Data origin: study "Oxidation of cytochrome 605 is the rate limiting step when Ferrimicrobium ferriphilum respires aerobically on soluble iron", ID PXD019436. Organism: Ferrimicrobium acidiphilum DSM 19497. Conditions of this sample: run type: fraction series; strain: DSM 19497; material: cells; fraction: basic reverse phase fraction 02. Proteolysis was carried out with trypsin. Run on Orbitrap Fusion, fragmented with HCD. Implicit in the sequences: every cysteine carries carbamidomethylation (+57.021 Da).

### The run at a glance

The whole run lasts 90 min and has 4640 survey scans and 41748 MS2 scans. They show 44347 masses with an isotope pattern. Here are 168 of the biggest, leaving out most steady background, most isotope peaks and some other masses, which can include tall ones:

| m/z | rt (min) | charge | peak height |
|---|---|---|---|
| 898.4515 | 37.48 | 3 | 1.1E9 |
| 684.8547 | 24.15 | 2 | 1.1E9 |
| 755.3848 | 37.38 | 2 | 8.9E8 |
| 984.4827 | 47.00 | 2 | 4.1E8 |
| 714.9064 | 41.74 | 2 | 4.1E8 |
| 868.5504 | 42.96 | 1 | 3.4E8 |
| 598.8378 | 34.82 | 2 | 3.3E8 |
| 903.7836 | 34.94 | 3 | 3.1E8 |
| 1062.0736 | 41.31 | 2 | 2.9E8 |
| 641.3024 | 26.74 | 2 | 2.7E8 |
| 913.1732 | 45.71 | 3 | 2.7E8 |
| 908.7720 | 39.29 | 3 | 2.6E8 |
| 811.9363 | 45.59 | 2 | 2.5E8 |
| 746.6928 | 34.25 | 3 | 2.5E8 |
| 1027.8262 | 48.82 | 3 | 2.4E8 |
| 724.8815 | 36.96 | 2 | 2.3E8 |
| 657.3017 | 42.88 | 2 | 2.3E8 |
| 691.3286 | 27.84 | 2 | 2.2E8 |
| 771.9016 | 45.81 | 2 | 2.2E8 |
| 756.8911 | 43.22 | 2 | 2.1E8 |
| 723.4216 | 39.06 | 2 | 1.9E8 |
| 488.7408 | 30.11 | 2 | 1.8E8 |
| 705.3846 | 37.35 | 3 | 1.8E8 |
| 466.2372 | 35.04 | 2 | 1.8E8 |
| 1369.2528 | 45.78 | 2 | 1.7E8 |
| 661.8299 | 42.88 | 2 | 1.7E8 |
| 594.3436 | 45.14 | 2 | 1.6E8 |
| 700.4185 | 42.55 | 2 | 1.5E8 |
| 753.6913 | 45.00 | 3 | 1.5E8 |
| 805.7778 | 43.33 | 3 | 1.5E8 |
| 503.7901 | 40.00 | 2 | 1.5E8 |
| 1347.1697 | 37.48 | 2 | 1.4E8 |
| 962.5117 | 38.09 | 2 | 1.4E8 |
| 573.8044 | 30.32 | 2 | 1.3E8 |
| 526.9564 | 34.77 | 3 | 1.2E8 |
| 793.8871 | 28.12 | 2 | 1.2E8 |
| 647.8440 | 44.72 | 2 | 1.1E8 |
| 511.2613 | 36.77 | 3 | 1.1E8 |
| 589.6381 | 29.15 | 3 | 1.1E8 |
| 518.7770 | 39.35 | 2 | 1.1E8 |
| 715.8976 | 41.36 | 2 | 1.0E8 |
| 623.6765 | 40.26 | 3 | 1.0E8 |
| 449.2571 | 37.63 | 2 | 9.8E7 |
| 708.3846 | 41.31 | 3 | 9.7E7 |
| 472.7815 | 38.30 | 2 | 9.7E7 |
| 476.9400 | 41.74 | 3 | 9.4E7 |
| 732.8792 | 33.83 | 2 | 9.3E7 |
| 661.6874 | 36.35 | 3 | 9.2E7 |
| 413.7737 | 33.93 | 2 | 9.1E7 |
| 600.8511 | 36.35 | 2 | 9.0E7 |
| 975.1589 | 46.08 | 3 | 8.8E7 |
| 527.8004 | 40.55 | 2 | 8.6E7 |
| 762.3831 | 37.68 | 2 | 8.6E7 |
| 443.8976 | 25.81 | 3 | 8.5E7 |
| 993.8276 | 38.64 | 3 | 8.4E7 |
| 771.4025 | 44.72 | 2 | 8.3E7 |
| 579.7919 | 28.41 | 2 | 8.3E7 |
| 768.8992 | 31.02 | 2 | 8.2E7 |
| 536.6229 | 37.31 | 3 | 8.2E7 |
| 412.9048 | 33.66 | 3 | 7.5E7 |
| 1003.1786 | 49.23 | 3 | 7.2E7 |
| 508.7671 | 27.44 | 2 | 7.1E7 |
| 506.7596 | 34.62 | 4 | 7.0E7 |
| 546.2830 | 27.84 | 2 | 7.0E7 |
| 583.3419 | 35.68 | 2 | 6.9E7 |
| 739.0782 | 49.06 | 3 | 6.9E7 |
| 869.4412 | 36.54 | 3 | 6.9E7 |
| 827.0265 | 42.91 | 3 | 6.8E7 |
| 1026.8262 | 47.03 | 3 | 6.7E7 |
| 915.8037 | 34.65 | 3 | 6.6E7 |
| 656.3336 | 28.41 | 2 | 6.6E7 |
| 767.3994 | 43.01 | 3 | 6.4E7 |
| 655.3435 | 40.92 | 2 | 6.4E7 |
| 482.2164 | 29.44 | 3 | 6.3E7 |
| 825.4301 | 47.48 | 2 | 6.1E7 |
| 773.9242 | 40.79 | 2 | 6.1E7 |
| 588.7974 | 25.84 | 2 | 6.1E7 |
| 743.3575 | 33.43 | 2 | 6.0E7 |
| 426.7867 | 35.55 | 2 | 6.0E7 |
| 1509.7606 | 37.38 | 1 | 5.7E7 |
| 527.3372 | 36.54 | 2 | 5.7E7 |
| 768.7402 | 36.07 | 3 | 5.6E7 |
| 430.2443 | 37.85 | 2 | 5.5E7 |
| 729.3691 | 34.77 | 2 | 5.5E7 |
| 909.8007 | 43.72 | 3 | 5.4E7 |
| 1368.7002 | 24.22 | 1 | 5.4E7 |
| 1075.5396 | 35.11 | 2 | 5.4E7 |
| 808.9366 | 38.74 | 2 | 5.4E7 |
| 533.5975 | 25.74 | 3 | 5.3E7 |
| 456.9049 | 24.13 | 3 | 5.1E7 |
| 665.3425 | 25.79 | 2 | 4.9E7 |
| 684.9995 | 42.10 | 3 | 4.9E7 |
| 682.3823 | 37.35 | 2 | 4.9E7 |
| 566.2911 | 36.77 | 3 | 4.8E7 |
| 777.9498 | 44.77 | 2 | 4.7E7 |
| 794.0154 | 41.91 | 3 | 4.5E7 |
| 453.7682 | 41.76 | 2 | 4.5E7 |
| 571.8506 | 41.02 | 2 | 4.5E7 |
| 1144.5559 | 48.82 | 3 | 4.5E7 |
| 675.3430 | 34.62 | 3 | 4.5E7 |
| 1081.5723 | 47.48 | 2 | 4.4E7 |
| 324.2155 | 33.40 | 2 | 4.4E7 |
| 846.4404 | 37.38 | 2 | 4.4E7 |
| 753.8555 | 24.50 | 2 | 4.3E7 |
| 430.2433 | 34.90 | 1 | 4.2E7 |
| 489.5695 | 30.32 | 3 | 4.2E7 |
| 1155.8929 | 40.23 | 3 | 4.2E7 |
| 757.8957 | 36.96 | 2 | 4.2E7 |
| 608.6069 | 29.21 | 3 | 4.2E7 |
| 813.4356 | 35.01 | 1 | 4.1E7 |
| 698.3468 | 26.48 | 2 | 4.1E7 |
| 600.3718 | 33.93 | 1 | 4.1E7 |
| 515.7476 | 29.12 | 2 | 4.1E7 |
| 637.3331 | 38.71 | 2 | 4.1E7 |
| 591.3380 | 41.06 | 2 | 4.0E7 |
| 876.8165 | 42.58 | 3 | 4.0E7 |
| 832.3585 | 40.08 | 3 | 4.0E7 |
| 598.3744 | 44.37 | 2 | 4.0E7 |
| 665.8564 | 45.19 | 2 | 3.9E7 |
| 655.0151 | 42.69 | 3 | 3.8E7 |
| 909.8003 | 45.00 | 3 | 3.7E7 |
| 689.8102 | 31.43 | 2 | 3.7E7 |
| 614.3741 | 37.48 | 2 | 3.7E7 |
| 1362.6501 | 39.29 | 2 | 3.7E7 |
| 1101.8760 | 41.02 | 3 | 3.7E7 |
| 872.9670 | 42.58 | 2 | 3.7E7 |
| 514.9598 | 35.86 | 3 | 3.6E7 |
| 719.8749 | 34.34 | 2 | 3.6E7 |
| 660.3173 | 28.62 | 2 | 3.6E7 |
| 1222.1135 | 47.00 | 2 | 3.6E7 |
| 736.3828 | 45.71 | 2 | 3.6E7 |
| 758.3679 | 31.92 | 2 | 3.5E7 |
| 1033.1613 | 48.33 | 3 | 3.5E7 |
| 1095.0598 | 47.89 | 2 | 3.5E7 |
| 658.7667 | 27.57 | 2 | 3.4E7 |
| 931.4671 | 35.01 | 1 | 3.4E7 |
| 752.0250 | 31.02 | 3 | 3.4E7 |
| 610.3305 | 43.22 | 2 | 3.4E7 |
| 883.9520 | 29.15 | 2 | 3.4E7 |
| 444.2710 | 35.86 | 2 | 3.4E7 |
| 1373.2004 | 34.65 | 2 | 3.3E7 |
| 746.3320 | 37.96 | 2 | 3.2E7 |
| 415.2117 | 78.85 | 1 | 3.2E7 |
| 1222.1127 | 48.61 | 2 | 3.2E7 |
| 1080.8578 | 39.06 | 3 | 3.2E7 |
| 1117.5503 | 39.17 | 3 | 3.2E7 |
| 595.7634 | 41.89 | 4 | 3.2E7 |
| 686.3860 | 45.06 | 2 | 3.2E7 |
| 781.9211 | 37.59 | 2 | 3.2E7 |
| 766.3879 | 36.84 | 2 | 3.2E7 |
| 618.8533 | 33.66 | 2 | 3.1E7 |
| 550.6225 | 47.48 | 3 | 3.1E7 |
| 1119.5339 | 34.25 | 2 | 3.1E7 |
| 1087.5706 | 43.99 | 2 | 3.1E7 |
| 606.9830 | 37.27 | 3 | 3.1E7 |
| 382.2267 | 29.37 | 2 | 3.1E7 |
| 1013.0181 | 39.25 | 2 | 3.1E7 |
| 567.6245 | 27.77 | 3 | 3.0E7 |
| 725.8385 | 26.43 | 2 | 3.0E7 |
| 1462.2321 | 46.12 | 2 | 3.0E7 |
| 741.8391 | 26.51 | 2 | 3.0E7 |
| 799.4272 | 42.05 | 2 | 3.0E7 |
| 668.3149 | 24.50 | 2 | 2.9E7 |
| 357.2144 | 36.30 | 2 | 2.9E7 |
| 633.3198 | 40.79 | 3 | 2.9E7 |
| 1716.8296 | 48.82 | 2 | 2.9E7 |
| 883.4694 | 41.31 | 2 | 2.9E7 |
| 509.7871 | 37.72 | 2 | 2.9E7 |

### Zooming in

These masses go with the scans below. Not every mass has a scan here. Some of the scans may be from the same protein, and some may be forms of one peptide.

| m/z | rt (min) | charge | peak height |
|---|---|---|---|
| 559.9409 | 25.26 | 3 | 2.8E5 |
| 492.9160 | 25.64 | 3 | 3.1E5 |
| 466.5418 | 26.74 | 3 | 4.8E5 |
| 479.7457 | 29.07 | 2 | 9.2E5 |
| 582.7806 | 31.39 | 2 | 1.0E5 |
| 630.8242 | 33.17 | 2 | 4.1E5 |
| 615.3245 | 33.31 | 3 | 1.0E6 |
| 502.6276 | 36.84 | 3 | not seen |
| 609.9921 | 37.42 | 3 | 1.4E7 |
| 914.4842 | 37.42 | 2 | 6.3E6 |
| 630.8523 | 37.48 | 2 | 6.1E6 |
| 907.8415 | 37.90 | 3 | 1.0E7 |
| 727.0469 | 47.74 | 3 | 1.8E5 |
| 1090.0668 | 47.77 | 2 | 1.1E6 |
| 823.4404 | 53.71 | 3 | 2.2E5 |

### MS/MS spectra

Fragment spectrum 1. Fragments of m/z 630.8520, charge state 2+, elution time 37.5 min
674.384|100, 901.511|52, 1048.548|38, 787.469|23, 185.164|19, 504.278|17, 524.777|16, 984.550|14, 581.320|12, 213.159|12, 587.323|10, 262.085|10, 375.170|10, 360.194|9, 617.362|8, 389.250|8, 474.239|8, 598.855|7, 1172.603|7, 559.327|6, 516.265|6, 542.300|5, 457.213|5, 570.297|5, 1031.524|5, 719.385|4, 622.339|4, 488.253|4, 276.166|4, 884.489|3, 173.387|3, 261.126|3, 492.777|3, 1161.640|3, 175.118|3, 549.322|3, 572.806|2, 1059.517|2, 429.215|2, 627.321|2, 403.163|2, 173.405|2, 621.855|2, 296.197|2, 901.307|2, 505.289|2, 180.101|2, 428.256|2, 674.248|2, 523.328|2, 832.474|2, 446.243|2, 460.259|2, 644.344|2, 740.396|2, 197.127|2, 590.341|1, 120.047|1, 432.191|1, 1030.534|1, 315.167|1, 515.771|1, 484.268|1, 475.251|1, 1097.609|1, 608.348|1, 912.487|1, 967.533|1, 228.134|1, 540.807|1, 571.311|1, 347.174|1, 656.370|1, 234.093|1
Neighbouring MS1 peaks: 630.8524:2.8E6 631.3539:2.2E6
Labelled peaks: 175.118 y(1) +R | 276.166 y(2) +T | 389.250 y(3) +L | 504.278 y(4) +D | 617.362 y(5) +I | 674.384 y(6) +G | 787.469 y(7) +L | 901.511 y(8) +N | 1048.548 y(9) +M(ox) | 524.777 y(9)++ | 1161.640 y(10) +L | 581.320 y(10)++ | 213.159 b(2) +VL | 360.194 b(3) +M(ox) | 474.239 b(4) +N | 587.323 b(5) +L | 644.344 b(6) +G | 656.370 y(6)-H2O | 884.489 y(8)-NH3 | 984.550 y(9)-CH4SO | 1030.534 y(9)-H2O | 1031.524 y(9)-NH3 | 492.777 y(9)-CH4SO++ | 515.771 y(9)-H2O++ | 516.265 y(9)-NH3++ | 549.322 y(10)-CH4SO++ | 572.806 y(10)-NH3++ | 296.197 b(3)-CH4SO | 457.213 b(4)-NH3 | 523.328 b(5)-CH4SO | 570.297 b(5)-NH3 | 627.321 b(6)-NH3 | 740.396 b(7)-NH3 | 967.533 b(9)-H2O | 185.164 a(2) | 446.243 a(4) | 559.327 a(5) | 598.855 precursor-CH4SO++ | 622.339 precursor-NH3++ | 228.134 int(NL) | 234.093 int(M(ox)N-CO) | 261.126 int(LM(ox)) | 262.085 int(M(ox)N) | 375.170 int(LM(ox)N) | 432.191 int(M(ox)NLG) | 488.253 int(LM(ox)NL)
Putative IDs:
  VLM(ox)NLGIDLTR [very high]
Source protein: ATP-dependent Clp protease ATP-binding subunit ClpC1 (clpC1, A0A0D8FUM5)

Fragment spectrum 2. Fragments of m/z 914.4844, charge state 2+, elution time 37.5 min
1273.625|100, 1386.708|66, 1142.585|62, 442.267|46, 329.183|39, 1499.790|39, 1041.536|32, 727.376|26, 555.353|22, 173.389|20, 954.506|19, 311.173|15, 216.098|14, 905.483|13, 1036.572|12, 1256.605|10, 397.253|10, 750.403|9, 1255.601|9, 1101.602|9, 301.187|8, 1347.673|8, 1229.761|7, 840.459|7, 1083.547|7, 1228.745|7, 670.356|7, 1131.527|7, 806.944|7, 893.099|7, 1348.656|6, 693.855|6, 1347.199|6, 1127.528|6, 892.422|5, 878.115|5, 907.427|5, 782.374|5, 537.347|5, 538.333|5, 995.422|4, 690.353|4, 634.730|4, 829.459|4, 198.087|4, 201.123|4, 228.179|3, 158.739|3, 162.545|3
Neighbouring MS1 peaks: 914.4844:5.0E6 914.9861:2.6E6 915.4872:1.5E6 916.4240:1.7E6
Labelled peaks: 397.253 y(3) +LHK | 670.356 y(6) +SAD | 727.376 y(7) +G | 840.459 y(8) +L | 954.506 y(9) +N | 1041.536 y(10) +S | 1142.585 y(11) +T | 1273.625 y(12) +M | 1386.708 y(13) +I | 693.855 y(13)++ | 1499.790 y(14) +L | 750.403 y(14)++ | 806.944 y(15)++ +I | 216.098 b(2) +NT | 329.183 b(3) +I | 442.267 b(4) +L | 555.353 b(5) +I | 1101.602 b(10) | 1256.605 y(12)-NH3 | 198.087 b(2)-H2O | 311.173 b(3)-H2O | 537.347 b(5)-H2O | 301.187 a(3) | 905.483 precursor-H2O++
Putative IDs:
  NTILIMTSNLGSADLHK [very high]
Source protein: ATP-dependent Clp protease ATP-binding subunit ClpC1 (clpC1, A0A0D8FUM5)

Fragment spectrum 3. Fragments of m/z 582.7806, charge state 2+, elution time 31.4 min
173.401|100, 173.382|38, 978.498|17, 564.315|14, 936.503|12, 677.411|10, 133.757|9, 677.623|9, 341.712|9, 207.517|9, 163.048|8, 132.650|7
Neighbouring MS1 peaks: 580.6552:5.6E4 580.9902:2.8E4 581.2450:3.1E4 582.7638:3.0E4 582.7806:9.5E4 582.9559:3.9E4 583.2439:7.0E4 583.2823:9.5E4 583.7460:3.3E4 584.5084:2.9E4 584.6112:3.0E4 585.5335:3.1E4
Labelled peaks: 564.315 y(5) | 677.411 y(6) +L | 978.498 y(9) +DGE
Putative IDs:
  ADDGELTPHPL [high]
Source protein: RNA pyrophosphohydrolase (rppH, A0A0D8FWT0)

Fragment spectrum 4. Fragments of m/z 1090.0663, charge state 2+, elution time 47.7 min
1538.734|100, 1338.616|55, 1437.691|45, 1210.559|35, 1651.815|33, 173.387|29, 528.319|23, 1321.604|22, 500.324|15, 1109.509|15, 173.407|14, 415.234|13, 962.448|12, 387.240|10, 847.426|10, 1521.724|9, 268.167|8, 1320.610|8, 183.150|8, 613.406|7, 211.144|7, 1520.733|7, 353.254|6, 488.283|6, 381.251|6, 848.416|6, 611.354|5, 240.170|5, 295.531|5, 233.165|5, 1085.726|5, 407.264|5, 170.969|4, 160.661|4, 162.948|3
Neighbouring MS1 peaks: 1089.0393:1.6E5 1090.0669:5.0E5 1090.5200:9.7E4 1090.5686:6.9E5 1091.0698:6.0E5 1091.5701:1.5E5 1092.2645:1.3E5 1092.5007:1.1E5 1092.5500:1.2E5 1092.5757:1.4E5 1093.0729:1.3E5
Labelled peaks: 488.283 y(4) | 847.426 y(7) +TEE | 962.448 y(8) +D | 1109.509 y(9) +F | 1210.559 y(10) +T | 1338.616 y(11) +Q | 1437.691 y(12) +V | 1538.734 y(13) +T | 1651.815 y(14) +I | 415.234 b(4) | 528.319 b(5) +I | 1320.610 y(11)-H2O | 1321.604 y(11)-NH3 | 1520.733 y(13)-H2O | 1521.724 y(13)-NH3 | 233.165 a(2) | 387.240 a(4) | 500.324 a(5) | 183.150 int(PI-CO) | 211.144 int(PI) | 268.167 int(GPI) | 381.251 int(GPII)
Putative IDs:
  IFGPIITVQTFDTEEEAIR [very high]
Source protein: Gamma-aminobutyraldehyde dehydrogenase (prr, A0A0D8FY51)

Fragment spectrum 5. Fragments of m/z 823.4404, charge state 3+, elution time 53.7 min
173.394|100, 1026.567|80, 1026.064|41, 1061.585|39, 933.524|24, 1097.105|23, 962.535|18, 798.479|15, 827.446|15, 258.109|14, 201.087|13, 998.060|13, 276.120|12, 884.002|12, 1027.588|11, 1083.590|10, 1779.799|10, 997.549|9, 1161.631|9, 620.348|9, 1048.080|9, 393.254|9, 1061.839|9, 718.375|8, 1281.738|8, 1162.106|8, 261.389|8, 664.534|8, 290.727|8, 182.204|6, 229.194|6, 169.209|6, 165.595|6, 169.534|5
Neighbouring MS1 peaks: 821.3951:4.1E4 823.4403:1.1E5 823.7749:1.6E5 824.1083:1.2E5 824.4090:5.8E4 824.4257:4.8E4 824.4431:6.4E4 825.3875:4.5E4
Labelled peaks: 276.120 y(3) +EGA | 798.479 b(7) | 827.446 b(14)++ | 884.002 b(15)++ +L | 933.524 b(16)++ +V | 997.549 b(18)++ +GA | 1026.064 b(19)++ +G | 1061.585 b(20)++ +A | 1097.105 b(21)++ +A | 1161.631 b(22)++ +E | 258.109 y(3)-H2O | 1026.567 b(19)++ 13C
Putative IDs:
  TKENIVLFIDEIHTLVGAGAAEGA [high]
Source protein: ATP-dependent Clp protease ATP-binding subunit ClpC1 (clpC1, A0A0D8FUM5)

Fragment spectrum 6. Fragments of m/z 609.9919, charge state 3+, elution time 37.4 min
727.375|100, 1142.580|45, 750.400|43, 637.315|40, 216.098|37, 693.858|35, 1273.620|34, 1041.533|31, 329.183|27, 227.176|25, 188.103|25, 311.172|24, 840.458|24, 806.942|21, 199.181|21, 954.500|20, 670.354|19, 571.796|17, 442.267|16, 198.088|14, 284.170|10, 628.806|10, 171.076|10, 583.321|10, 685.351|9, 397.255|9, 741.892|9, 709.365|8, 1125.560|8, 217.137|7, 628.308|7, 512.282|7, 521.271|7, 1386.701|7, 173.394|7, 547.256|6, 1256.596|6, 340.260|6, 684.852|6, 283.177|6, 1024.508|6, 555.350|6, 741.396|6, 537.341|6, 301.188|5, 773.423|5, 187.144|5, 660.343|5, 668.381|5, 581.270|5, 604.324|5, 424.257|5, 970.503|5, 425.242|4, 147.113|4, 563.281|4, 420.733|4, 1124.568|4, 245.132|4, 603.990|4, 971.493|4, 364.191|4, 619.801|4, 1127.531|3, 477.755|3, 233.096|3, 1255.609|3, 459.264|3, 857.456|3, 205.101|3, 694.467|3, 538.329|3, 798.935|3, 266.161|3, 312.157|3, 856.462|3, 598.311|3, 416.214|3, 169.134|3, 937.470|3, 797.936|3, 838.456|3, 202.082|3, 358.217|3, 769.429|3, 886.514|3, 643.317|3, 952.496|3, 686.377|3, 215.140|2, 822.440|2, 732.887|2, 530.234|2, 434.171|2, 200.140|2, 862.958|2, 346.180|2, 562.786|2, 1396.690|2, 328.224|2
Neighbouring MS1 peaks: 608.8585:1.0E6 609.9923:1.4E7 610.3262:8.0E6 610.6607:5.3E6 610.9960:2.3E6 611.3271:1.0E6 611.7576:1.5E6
The same neutral mass as scan 2, at another charge and at about the same time. Shared peaks include that scan's y(9), y(10), y(11), y(12), y(13), y(13)++, y(14)++ and y(15)++.
Labelled peaks: 147.113 y(1) +K | 284.170 y(2) +H | 397.255 y(3) +L | 512.282 y(4) +D | 583.321 y(5) +A | 670.354 y(6) +S | 727.375 y(7) +G | 364.191 y(7)++ | 840.458 y(8) +L | 420.733 y(8)++ | 954.500 y(9) +N | 477.755 y(9)++ | 1041.533 y(10) +S | 521.271 y(10)++ | 1142.580 y(11) +T | 571.796 y(11)++ | 1273.620 y(12) +M | 637.315 y(12)++ | 1386.701 y(13) +I | 693.858 y(13)++ | 750.400 y(14)++ +L | 806.942 y(15)++ +I | 216.098 b(2) +NT | 329.183 b(3) +I | 442.267 b(4) +L | 555.350 b(5) +I | 266.161 y(2)-H2O | 709.365 y(7)-H2O | 937.470 y(9)-NH3 | 1024.508 y(10)-NH3 | 1124.568 y(11)-H2O | 1125.560 y(11)-NH3 | 562.786 y(11)-H2O++ | 563.281 y(11)-NH3++ | 1255.609 y(12)-H2O | 1256.596 y(12)-NH3 | 628.308 y(12)-H2O++ | 628.806 y(12)-NH3++ | 684.852 y(13)-H2O++ | 741.396 y(14)-H2O++ | 741.892 y(14)-NH3++ | 797.936 y(15)-H2O++ | 198.088 b(2)-H2O | 311.172 b(3)-H2O | 312.157 b(3)-NH3 | 424.257 b(4)-H2O | 425.242 b(4)-NH3 | 537.341 b(5)-H2O | 538.329 b(5)-NH3 | 668.381 b(6)-H2O | 769.429 b(7)-H2O | 856.462 b(8)-H2O | 970.503 b(9)-H2O | 971.493 b(9)-NH3 | 188.103 a(2) | 301.188 a(3) | 603.990 precursor-H2O+++ | 604.324 precursor-NH3+++ | 187.144 int(TI-CO) | 199.181 int(IL-CO) | 202.082 int(SN) | 205.101 int(MT-CO) | 215.140 int(TI) | 217.137 int(IM-CO) | 227.176 int(IL) | 233.096 int(MT) | 245.132 int(IM) | 328.224 int(TIL) | 340.260 int(ILI) | 346.180 int(IMT) | 358.217 int(LIM) | 416.214 int(TSNL) | 434.171 int(MTSN) | 459.264 int(LIMT) | 685.351 y(13)-H2O++ 13C
Putative IDs:
  NTILIMTSNLGSADLHK [very high]
Source protein: ATP-dependent Clp protease ATP-binding subunit ClpC1 (clpC1, A0A0D8FUM5)

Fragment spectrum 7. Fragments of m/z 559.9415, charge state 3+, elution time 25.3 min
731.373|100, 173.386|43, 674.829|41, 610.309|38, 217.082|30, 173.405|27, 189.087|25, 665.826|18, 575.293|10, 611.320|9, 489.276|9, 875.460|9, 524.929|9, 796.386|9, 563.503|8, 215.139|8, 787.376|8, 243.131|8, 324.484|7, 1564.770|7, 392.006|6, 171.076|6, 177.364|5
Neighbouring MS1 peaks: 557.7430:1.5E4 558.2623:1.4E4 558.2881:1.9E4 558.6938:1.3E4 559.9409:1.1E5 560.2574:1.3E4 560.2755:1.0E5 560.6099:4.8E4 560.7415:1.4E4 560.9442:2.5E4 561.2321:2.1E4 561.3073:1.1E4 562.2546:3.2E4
Labelled peaks: 489.276 y(4) | 875.460 y(7) +KEE | 610.309 y(10)++ +ASW | 674.829 y(11)++ +E | 731.373 y(12)++ +L | 217.082 b(2) +SE | 665.826 y(11)-H2O++ | 787.376 y(13)-NH3++ | 189.087 a(2)
Putative IDs:
  SELEASWKEEGKER [high]
Source protein: ATP-dependent Clp protease ATP-binding subunit ClpC1 (clpC1, A0A0D8FUM5)

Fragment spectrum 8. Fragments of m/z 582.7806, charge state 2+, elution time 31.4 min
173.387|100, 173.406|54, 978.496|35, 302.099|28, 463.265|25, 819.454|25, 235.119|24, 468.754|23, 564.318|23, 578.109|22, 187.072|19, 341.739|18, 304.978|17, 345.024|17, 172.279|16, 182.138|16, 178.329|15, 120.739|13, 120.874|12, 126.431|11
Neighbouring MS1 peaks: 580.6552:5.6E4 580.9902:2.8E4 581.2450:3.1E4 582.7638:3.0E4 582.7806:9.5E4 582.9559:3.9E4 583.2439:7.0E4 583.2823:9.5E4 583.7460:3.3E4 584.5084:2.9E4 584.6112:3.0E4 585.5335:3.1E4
Labelled peaks: 463.265 y(4) | 564.318 y(5) +T | 978.496 y(9) | 187.072 b(2) +AD | 302.099 b(3) +D
Putative IDs:
  ADDGELTPHPL [high]
Source protein: RNA pyrophosphohydrolase (rppH, A0A0D8FWT0)

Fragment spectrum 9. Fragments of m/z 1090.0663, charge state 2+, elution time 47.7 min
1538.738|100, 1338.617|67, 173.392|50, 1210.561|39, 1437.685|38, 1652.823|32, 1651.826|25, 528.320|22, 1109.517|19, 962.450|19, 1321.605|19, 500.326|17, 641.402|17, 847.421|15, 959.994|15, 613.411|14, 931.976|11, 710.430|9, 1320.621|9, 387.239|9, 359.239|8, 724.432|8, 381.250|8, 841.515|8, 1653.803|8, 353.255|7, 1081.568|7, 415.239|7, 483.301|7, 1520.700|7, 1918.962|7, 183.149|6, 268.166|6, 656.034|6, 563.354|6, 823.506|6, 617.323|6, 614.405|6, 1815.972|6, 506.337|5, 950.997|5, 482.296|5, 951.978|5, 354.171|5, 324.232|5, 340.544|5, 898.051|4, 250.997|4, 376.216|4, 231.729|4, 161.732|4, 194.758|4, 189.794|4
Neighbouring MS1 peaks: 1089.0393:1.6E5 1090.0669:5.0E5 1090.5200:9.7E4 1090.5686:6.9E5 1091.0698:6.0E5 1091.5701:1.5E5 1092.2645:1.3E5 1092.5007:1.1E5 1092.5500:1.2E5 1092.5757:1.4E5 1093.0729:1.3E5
Same precursor as scan 4 and at about the same time. Recurring here: that scan's y(7), y(8), y(9), y(10), y(11), y(12), y(13) and y(14).
Labelled peaks: 359.239 y(3) +AIR | 617.323 y(5) +EE | 847.421 y(7) +TE | 962.450 y(8) +D | 1109.517 y(9) +F | 1210.561 y(10) +T | 1338.617 y(11) +Q | 1437.685 y(12) +V | 1538.738 y(13) +T | 1651.826 y(14) +I | 1918.962 y(17) +GPI | 959.994 y(17)++ | 415.239 b(4) | 528.320 b(5) +I | 641.402 b(6) +I | 841.515 b(8) +TV | 1320.621 y(11)-H2O | 1321.605 y(11)-NH3 | 950.997 y(17)-H2O++ | 724.432 b(7)-H2O | 823.506 b(8)-H2O | 387.239 a(4) | 500.326 a(5) | 613.411 a(6) | 1081.568 precursor-NH3++ | 268.166 int(GPI) | 381.250 int(GPII) | 1652.823 y(14) 13C
Putative IDs:
  IFGPIITVQTFDTEEEAIR [very high]
Source protein: Gamma-aminobutyraldehyde dehydrogenase (prr, A0A0D8FY51)

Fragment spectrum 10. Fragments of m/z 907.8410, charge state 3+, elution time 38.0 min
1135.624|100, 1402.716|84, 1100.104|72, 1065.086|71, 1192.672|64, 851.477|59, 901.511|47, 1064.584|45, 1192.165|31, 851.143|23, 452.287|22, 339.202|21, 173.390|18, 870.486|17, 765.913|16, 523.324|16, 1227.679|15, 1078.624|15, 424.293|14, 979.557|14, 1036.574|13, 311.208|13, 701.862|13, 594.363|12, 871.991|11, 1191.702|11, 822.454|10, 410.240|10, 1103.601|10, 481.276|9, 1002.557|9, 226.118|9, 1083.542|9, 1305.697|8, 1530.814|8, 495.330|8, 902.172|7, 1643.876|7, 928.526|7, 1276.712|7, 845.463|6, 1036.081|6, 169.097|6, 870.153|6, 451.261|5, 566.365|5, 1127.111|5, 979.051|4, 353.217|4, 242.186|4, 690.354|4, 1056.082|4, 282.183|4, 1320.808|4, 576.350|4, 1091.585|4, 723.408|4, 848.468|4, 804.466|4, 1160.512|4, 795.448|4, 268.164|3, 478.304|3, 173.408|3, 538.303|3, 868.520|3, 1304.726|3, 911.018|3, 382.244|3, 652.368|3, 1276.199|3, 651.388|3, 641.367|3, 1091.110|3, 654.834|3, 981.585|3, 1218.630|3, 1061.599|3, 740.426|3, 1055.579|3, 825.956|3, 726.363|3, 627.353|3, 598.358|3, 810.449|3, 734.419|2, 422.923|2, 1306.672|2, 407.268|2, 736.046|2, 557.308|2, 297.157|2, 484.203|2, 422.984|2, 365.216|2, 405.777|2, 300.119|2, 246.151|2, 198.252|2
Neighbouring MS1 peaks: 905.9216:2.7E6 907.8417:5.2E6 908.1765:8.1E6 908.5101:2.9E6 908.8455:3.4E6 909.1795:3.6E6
Labelled peaks: 804.466 y(8) | 901.511 y(9) +P | 451.261 y(9)++ | 1002.557 y(10) +T | 1103.601 y(11) +T | 1218.630 y(12) +D | 1402.716 y(14) +PS | 701.862 y(14)++ | 1530.814 y(15) +K | 765.913 y(15)++ | 1643.876 y(16) +L | 822.454 y(16)++ | 871.991 y(17)++ +V | 928.526 y(18)++ +L | 979.051 y(19)++ +T | 1036.081 y(20)++ +N | 1064.584 y(21)++ +G | 1100.104 y(22)++ +A | 1135.624 y(23)++ +A | 1192.165 y(24)++ +L | 1227.679 y(25)++ +A | 1276.199 y(26)++ +P | 851.143 y(26)+++ | 1304.726 y(27)++ +G | 870.153 y(27)+++ | 268.164 b(3) +IGP | 339.202 b(4) +A | 452.287 b(5) +L | 523.324 b(6) +A | 594.363 b(7) +A | 651.388 b(8) +G | 979.557 b(11) +NTL | 1078.624 b(12) +V | 1191.702 b(13) +L | 911.018 b(19)++ | 1055.579 y(21)-H2O++ | 1056.082 y(21)-NH3++ | 1091.110 y(22)-H2O++ | 1091.585 y(22)-NH3++ | 1127.111 y(23)-NH3++ | 576.350 b(7)-H2O | 848.468 b(10)-H2O | 1061.599 b(12)-NH3 | 851.477 b(18)-H2O++ | 311.208 a(4) | 424.293 a(5) | 495.330 a(6) | 566.365 a(7) | 902.172 precursor-NH3+++ | 169.097 int(PA) | 226.118 int(GPA) | 242.186 int(LK) | 282.183 int(PAL) | 300.119 int(PSD) | 353.217 int(PALA) | 481.276 int(PALAAG) | 870.486 y(27)+++ 13C | 1036.574 y(20)++ 13C | 1065.086 y(21)++ 13C | 1192.672 y(24)++ 13C
Putative IDs:
  IGPALAAGNTLVLKPSDTTPASSTVLAR [very high]
Source protein: Gamma-aminobutyraldehyde dehydrogenase (prr, A0A0D8FY51)

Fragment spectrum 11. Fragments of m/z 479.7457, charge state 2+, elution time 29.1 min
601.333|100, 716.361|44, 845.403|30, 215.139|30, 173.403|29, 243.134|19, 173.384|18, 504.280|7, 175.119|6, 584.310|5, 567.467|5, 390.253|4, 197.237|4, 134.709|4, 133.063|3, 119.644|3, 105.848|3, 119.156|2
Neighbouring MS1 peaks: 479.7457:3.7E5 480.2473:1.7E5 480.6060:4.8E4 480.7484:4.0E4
Labelled peaks: 175.119 y(1) +R | 504.280 y(4) +LSE | 601.333 y(5) +P | 716.361 y(6) +D | 845.403 y(7) +E | 243.134 b(2) +IE | 584.310 y(5)-NH3 | 215.139 a(2)
Putative IDs:
  IEDPLSER [very high]
Source protein: ATP-dependent Clp protease ATP-binding subunit ClpC1 (clpC1, A0A0D8FUM5)

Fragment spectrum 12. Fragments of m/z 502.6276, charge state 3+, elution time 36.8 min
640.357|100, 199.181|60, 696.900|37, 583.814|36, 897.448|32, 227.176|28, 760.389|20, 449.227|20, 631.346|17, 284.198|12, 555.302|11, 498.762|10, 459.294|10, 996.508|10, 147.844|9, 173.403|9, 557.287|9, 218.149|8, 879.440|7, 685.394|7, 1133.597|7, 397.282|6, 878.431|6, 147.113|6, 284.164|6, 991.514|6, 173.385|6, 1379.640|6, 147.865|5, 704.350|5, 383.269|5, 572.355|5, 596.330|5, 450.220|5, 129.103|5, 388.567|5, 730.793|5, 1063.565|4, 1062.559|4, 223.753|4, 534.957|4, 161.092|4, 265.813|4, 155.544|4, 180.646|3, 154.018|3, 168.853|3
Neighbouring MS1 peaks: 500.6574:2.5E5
Labelled peaks: 147.113 y(1) +K | 218.149 y(2) +A | 459.294 y(5) +GIA | 631.346 y(7) +GD | 760.389 y(8) +E | 897.448 y(9) +H | 449.227 y(9)++ | 996.508 y(10) +V | 498.762 y(10)++ | 555.302 y(11)++ +L | 583.814 y(12)++ +G | 640.357 y(13)++ +L | 696.900 y(14)++ +L | 227.176 b(2) +IL | 397.282 b(4) +LG | 129.103 y(1)-H2O | 557.287 y(6)-NH3 | 879.440 y(9)-H2O | 199.181 a(2) | 284.198 int(LLG) | 383.269 int(LGLV)
Putative IDs:
  ILLGLVHEGDGIAAK [very high]
Source protein: ATP-dependent Clp protease ATP-binding subunit ClpC1 (clpC1, A0A0D8FUM5)

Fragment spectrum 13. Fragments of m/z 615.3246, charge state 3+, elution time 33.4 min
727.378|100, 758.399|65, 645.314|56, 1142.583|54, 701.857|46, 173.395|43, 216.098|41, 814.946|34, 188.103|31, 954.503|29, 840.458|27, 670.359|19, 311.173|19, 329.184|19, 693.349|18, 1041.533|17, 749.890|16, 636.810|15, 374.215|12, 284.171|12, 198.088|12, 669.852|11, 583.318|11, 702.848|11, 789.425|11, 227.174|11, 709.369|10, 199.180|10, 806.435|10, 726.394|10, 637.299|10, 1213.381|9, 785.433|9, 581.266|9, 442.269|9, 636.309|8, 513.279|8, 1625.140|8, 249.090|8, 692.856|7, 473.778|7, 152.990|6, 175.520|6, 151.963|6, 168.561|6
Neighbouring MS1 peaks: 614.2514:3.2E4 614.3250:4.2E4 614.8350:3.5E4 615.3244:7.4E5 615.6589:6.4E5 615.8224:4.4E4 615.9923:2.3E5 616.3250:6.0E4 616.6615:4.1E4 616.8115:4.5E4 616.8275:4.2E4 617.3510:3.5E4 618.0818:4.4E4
Relative to scan 2, this peptide measures about 16.00 Da heavier. Shared peaks include that scan's b(3), b(4), y(6), y(7), y(8), y(9), y(10) and y(11). Moved by the same mass, divided by the ion's charge: that scan's y(13)++ to 701.857, y(14)++ to 758.399, y(15)++ to 814.946.
Labelled peaks: 284.171 y(2) +HK | 583.318 y(5) +ADL | 670.359 y(6) +S | 727.378 y(7) +G | 840.458 y(8) +L | 954.503 y(9) +N | 1041.533 y(10) +S | 1142.583 y(11) +T | 645.314 y(12)++ +M(ox) | 701.857 y(13)++ +I | 758.399 y(14)++ +L | 814.946 y(15)++ +I | 216.098 b(2) +NT | 329.184 b(3) +I | 442.269 b(4) +L | 709.369 y(7)-H2O | 636.309 y(12)-H2O++ | 669.852 y(13)-CH4SO++ | 692.856 y(13)-H2O++ | 693.349 y(13)-NH3++ | 749.890 y(14)-NH3++ | 806.435 y(15)-NH3++ | 198.088 b(2)-H2O | 311.173 b(3)-H2O | 785.433 b(7)-H2O | 188.103 a(2) | 249.090 int(M(ox)T) | 374.215 int(LIM(ox))
Putative IDs:
  NTILIM(ox)TSNLGSADLHK [very high]
Source protein: ATP-dependent Clp protease ATP-binding subunit ClpC1 (clpC1, A0A0D8FUM5)

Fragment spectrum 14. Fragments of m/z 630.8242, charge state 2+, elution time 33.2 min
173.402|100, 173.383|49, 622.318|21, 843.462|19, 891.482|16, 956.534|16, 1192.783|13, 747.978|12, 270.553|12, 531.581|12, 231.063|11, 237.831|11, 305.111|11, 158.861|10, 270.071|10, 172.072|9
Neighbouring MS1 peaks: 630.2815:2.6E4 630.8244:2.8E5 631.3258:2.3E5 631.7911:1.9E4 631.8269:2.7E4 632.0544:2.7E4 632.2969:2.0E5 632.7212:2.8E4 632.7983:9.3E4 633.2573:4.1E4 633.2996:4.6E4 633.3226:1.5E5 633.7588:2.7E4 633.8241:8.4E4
Labelled peaks: 305.111 y(3) +GND | 843.462 b(7) | 956.534 b(8) +I | 231.063 y(2)-NH3 | 622.318 precursor-NH3++
Putative IDs:
  IKHVMSFIGND [low]
Source protein: Gamma-aminobutyraldehyde dehydrogenase (prr, A0A0D8FY51), if the peptide is right

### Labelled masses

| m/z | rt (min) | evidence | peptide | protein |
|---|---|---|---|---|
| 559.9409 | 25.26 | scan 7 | SELEASWKEEGKER | clpC1 |
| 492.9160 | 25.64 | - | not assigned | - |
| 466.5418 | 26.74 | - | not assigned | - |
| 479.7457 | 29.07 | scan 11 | IEDPLSER | clpC1 |
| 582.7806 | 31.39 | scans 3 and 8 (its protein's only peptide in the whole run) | ADDGELTPHPL | rppH (rests on one peptide) |
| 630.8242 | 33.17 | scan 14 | IKHVMSFIGND (uncertain) | prr, if the peptide is right |
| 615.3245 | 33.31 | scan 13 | NTILIM(ox)TSNLGSADLHK | clpC1 |
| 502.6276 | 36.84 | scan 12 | ILLGLVHEGDGIAAK | clpC1 |
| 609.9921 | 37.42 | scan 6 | NTILIMTSNLGSADLHK | clpC1 |
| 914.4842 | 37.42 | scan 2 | NTILIMTSNLGSADLHK | clpC1 |
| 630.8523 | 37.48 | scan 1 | VLM(ox)NLGIDLTR | clpC1 |
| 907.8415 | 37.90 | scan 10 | IGPALAAGNTLVLKPSDTTPASSTVLAR | prr |
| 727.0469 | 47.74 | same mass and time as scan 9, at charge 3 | IFGPIITVQTFDTEEEAIR | prr |
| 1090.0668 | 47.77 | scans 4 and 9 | IFGPIITVQTFDTEEEAIR | prr |
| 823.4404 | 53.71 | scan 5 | TKENIVLFIDEIHTLVGAGAAEGA | clpC1 |

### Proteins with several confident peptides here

- Scans 1, 2, 5, 6, 7, 11, 12 and 13: 6 peptides of ATP-dependent Clp protease ATP-binding subunit ClpC1 (clpC1, A0A0D8FUM5). These scans cover residues 46-60, 136-146, 290-313, 474-487, 671-687 and 792-799 of its 842 residues.
- Scans 4, 9 and 10: 2 peptides of Gamma-aminobutyraldehyde dehydrogenase (prr, A0A0D8FY51). These scans cover residues 162-189 and 379-397 of its 477 residues. Scan 14 may belong here too.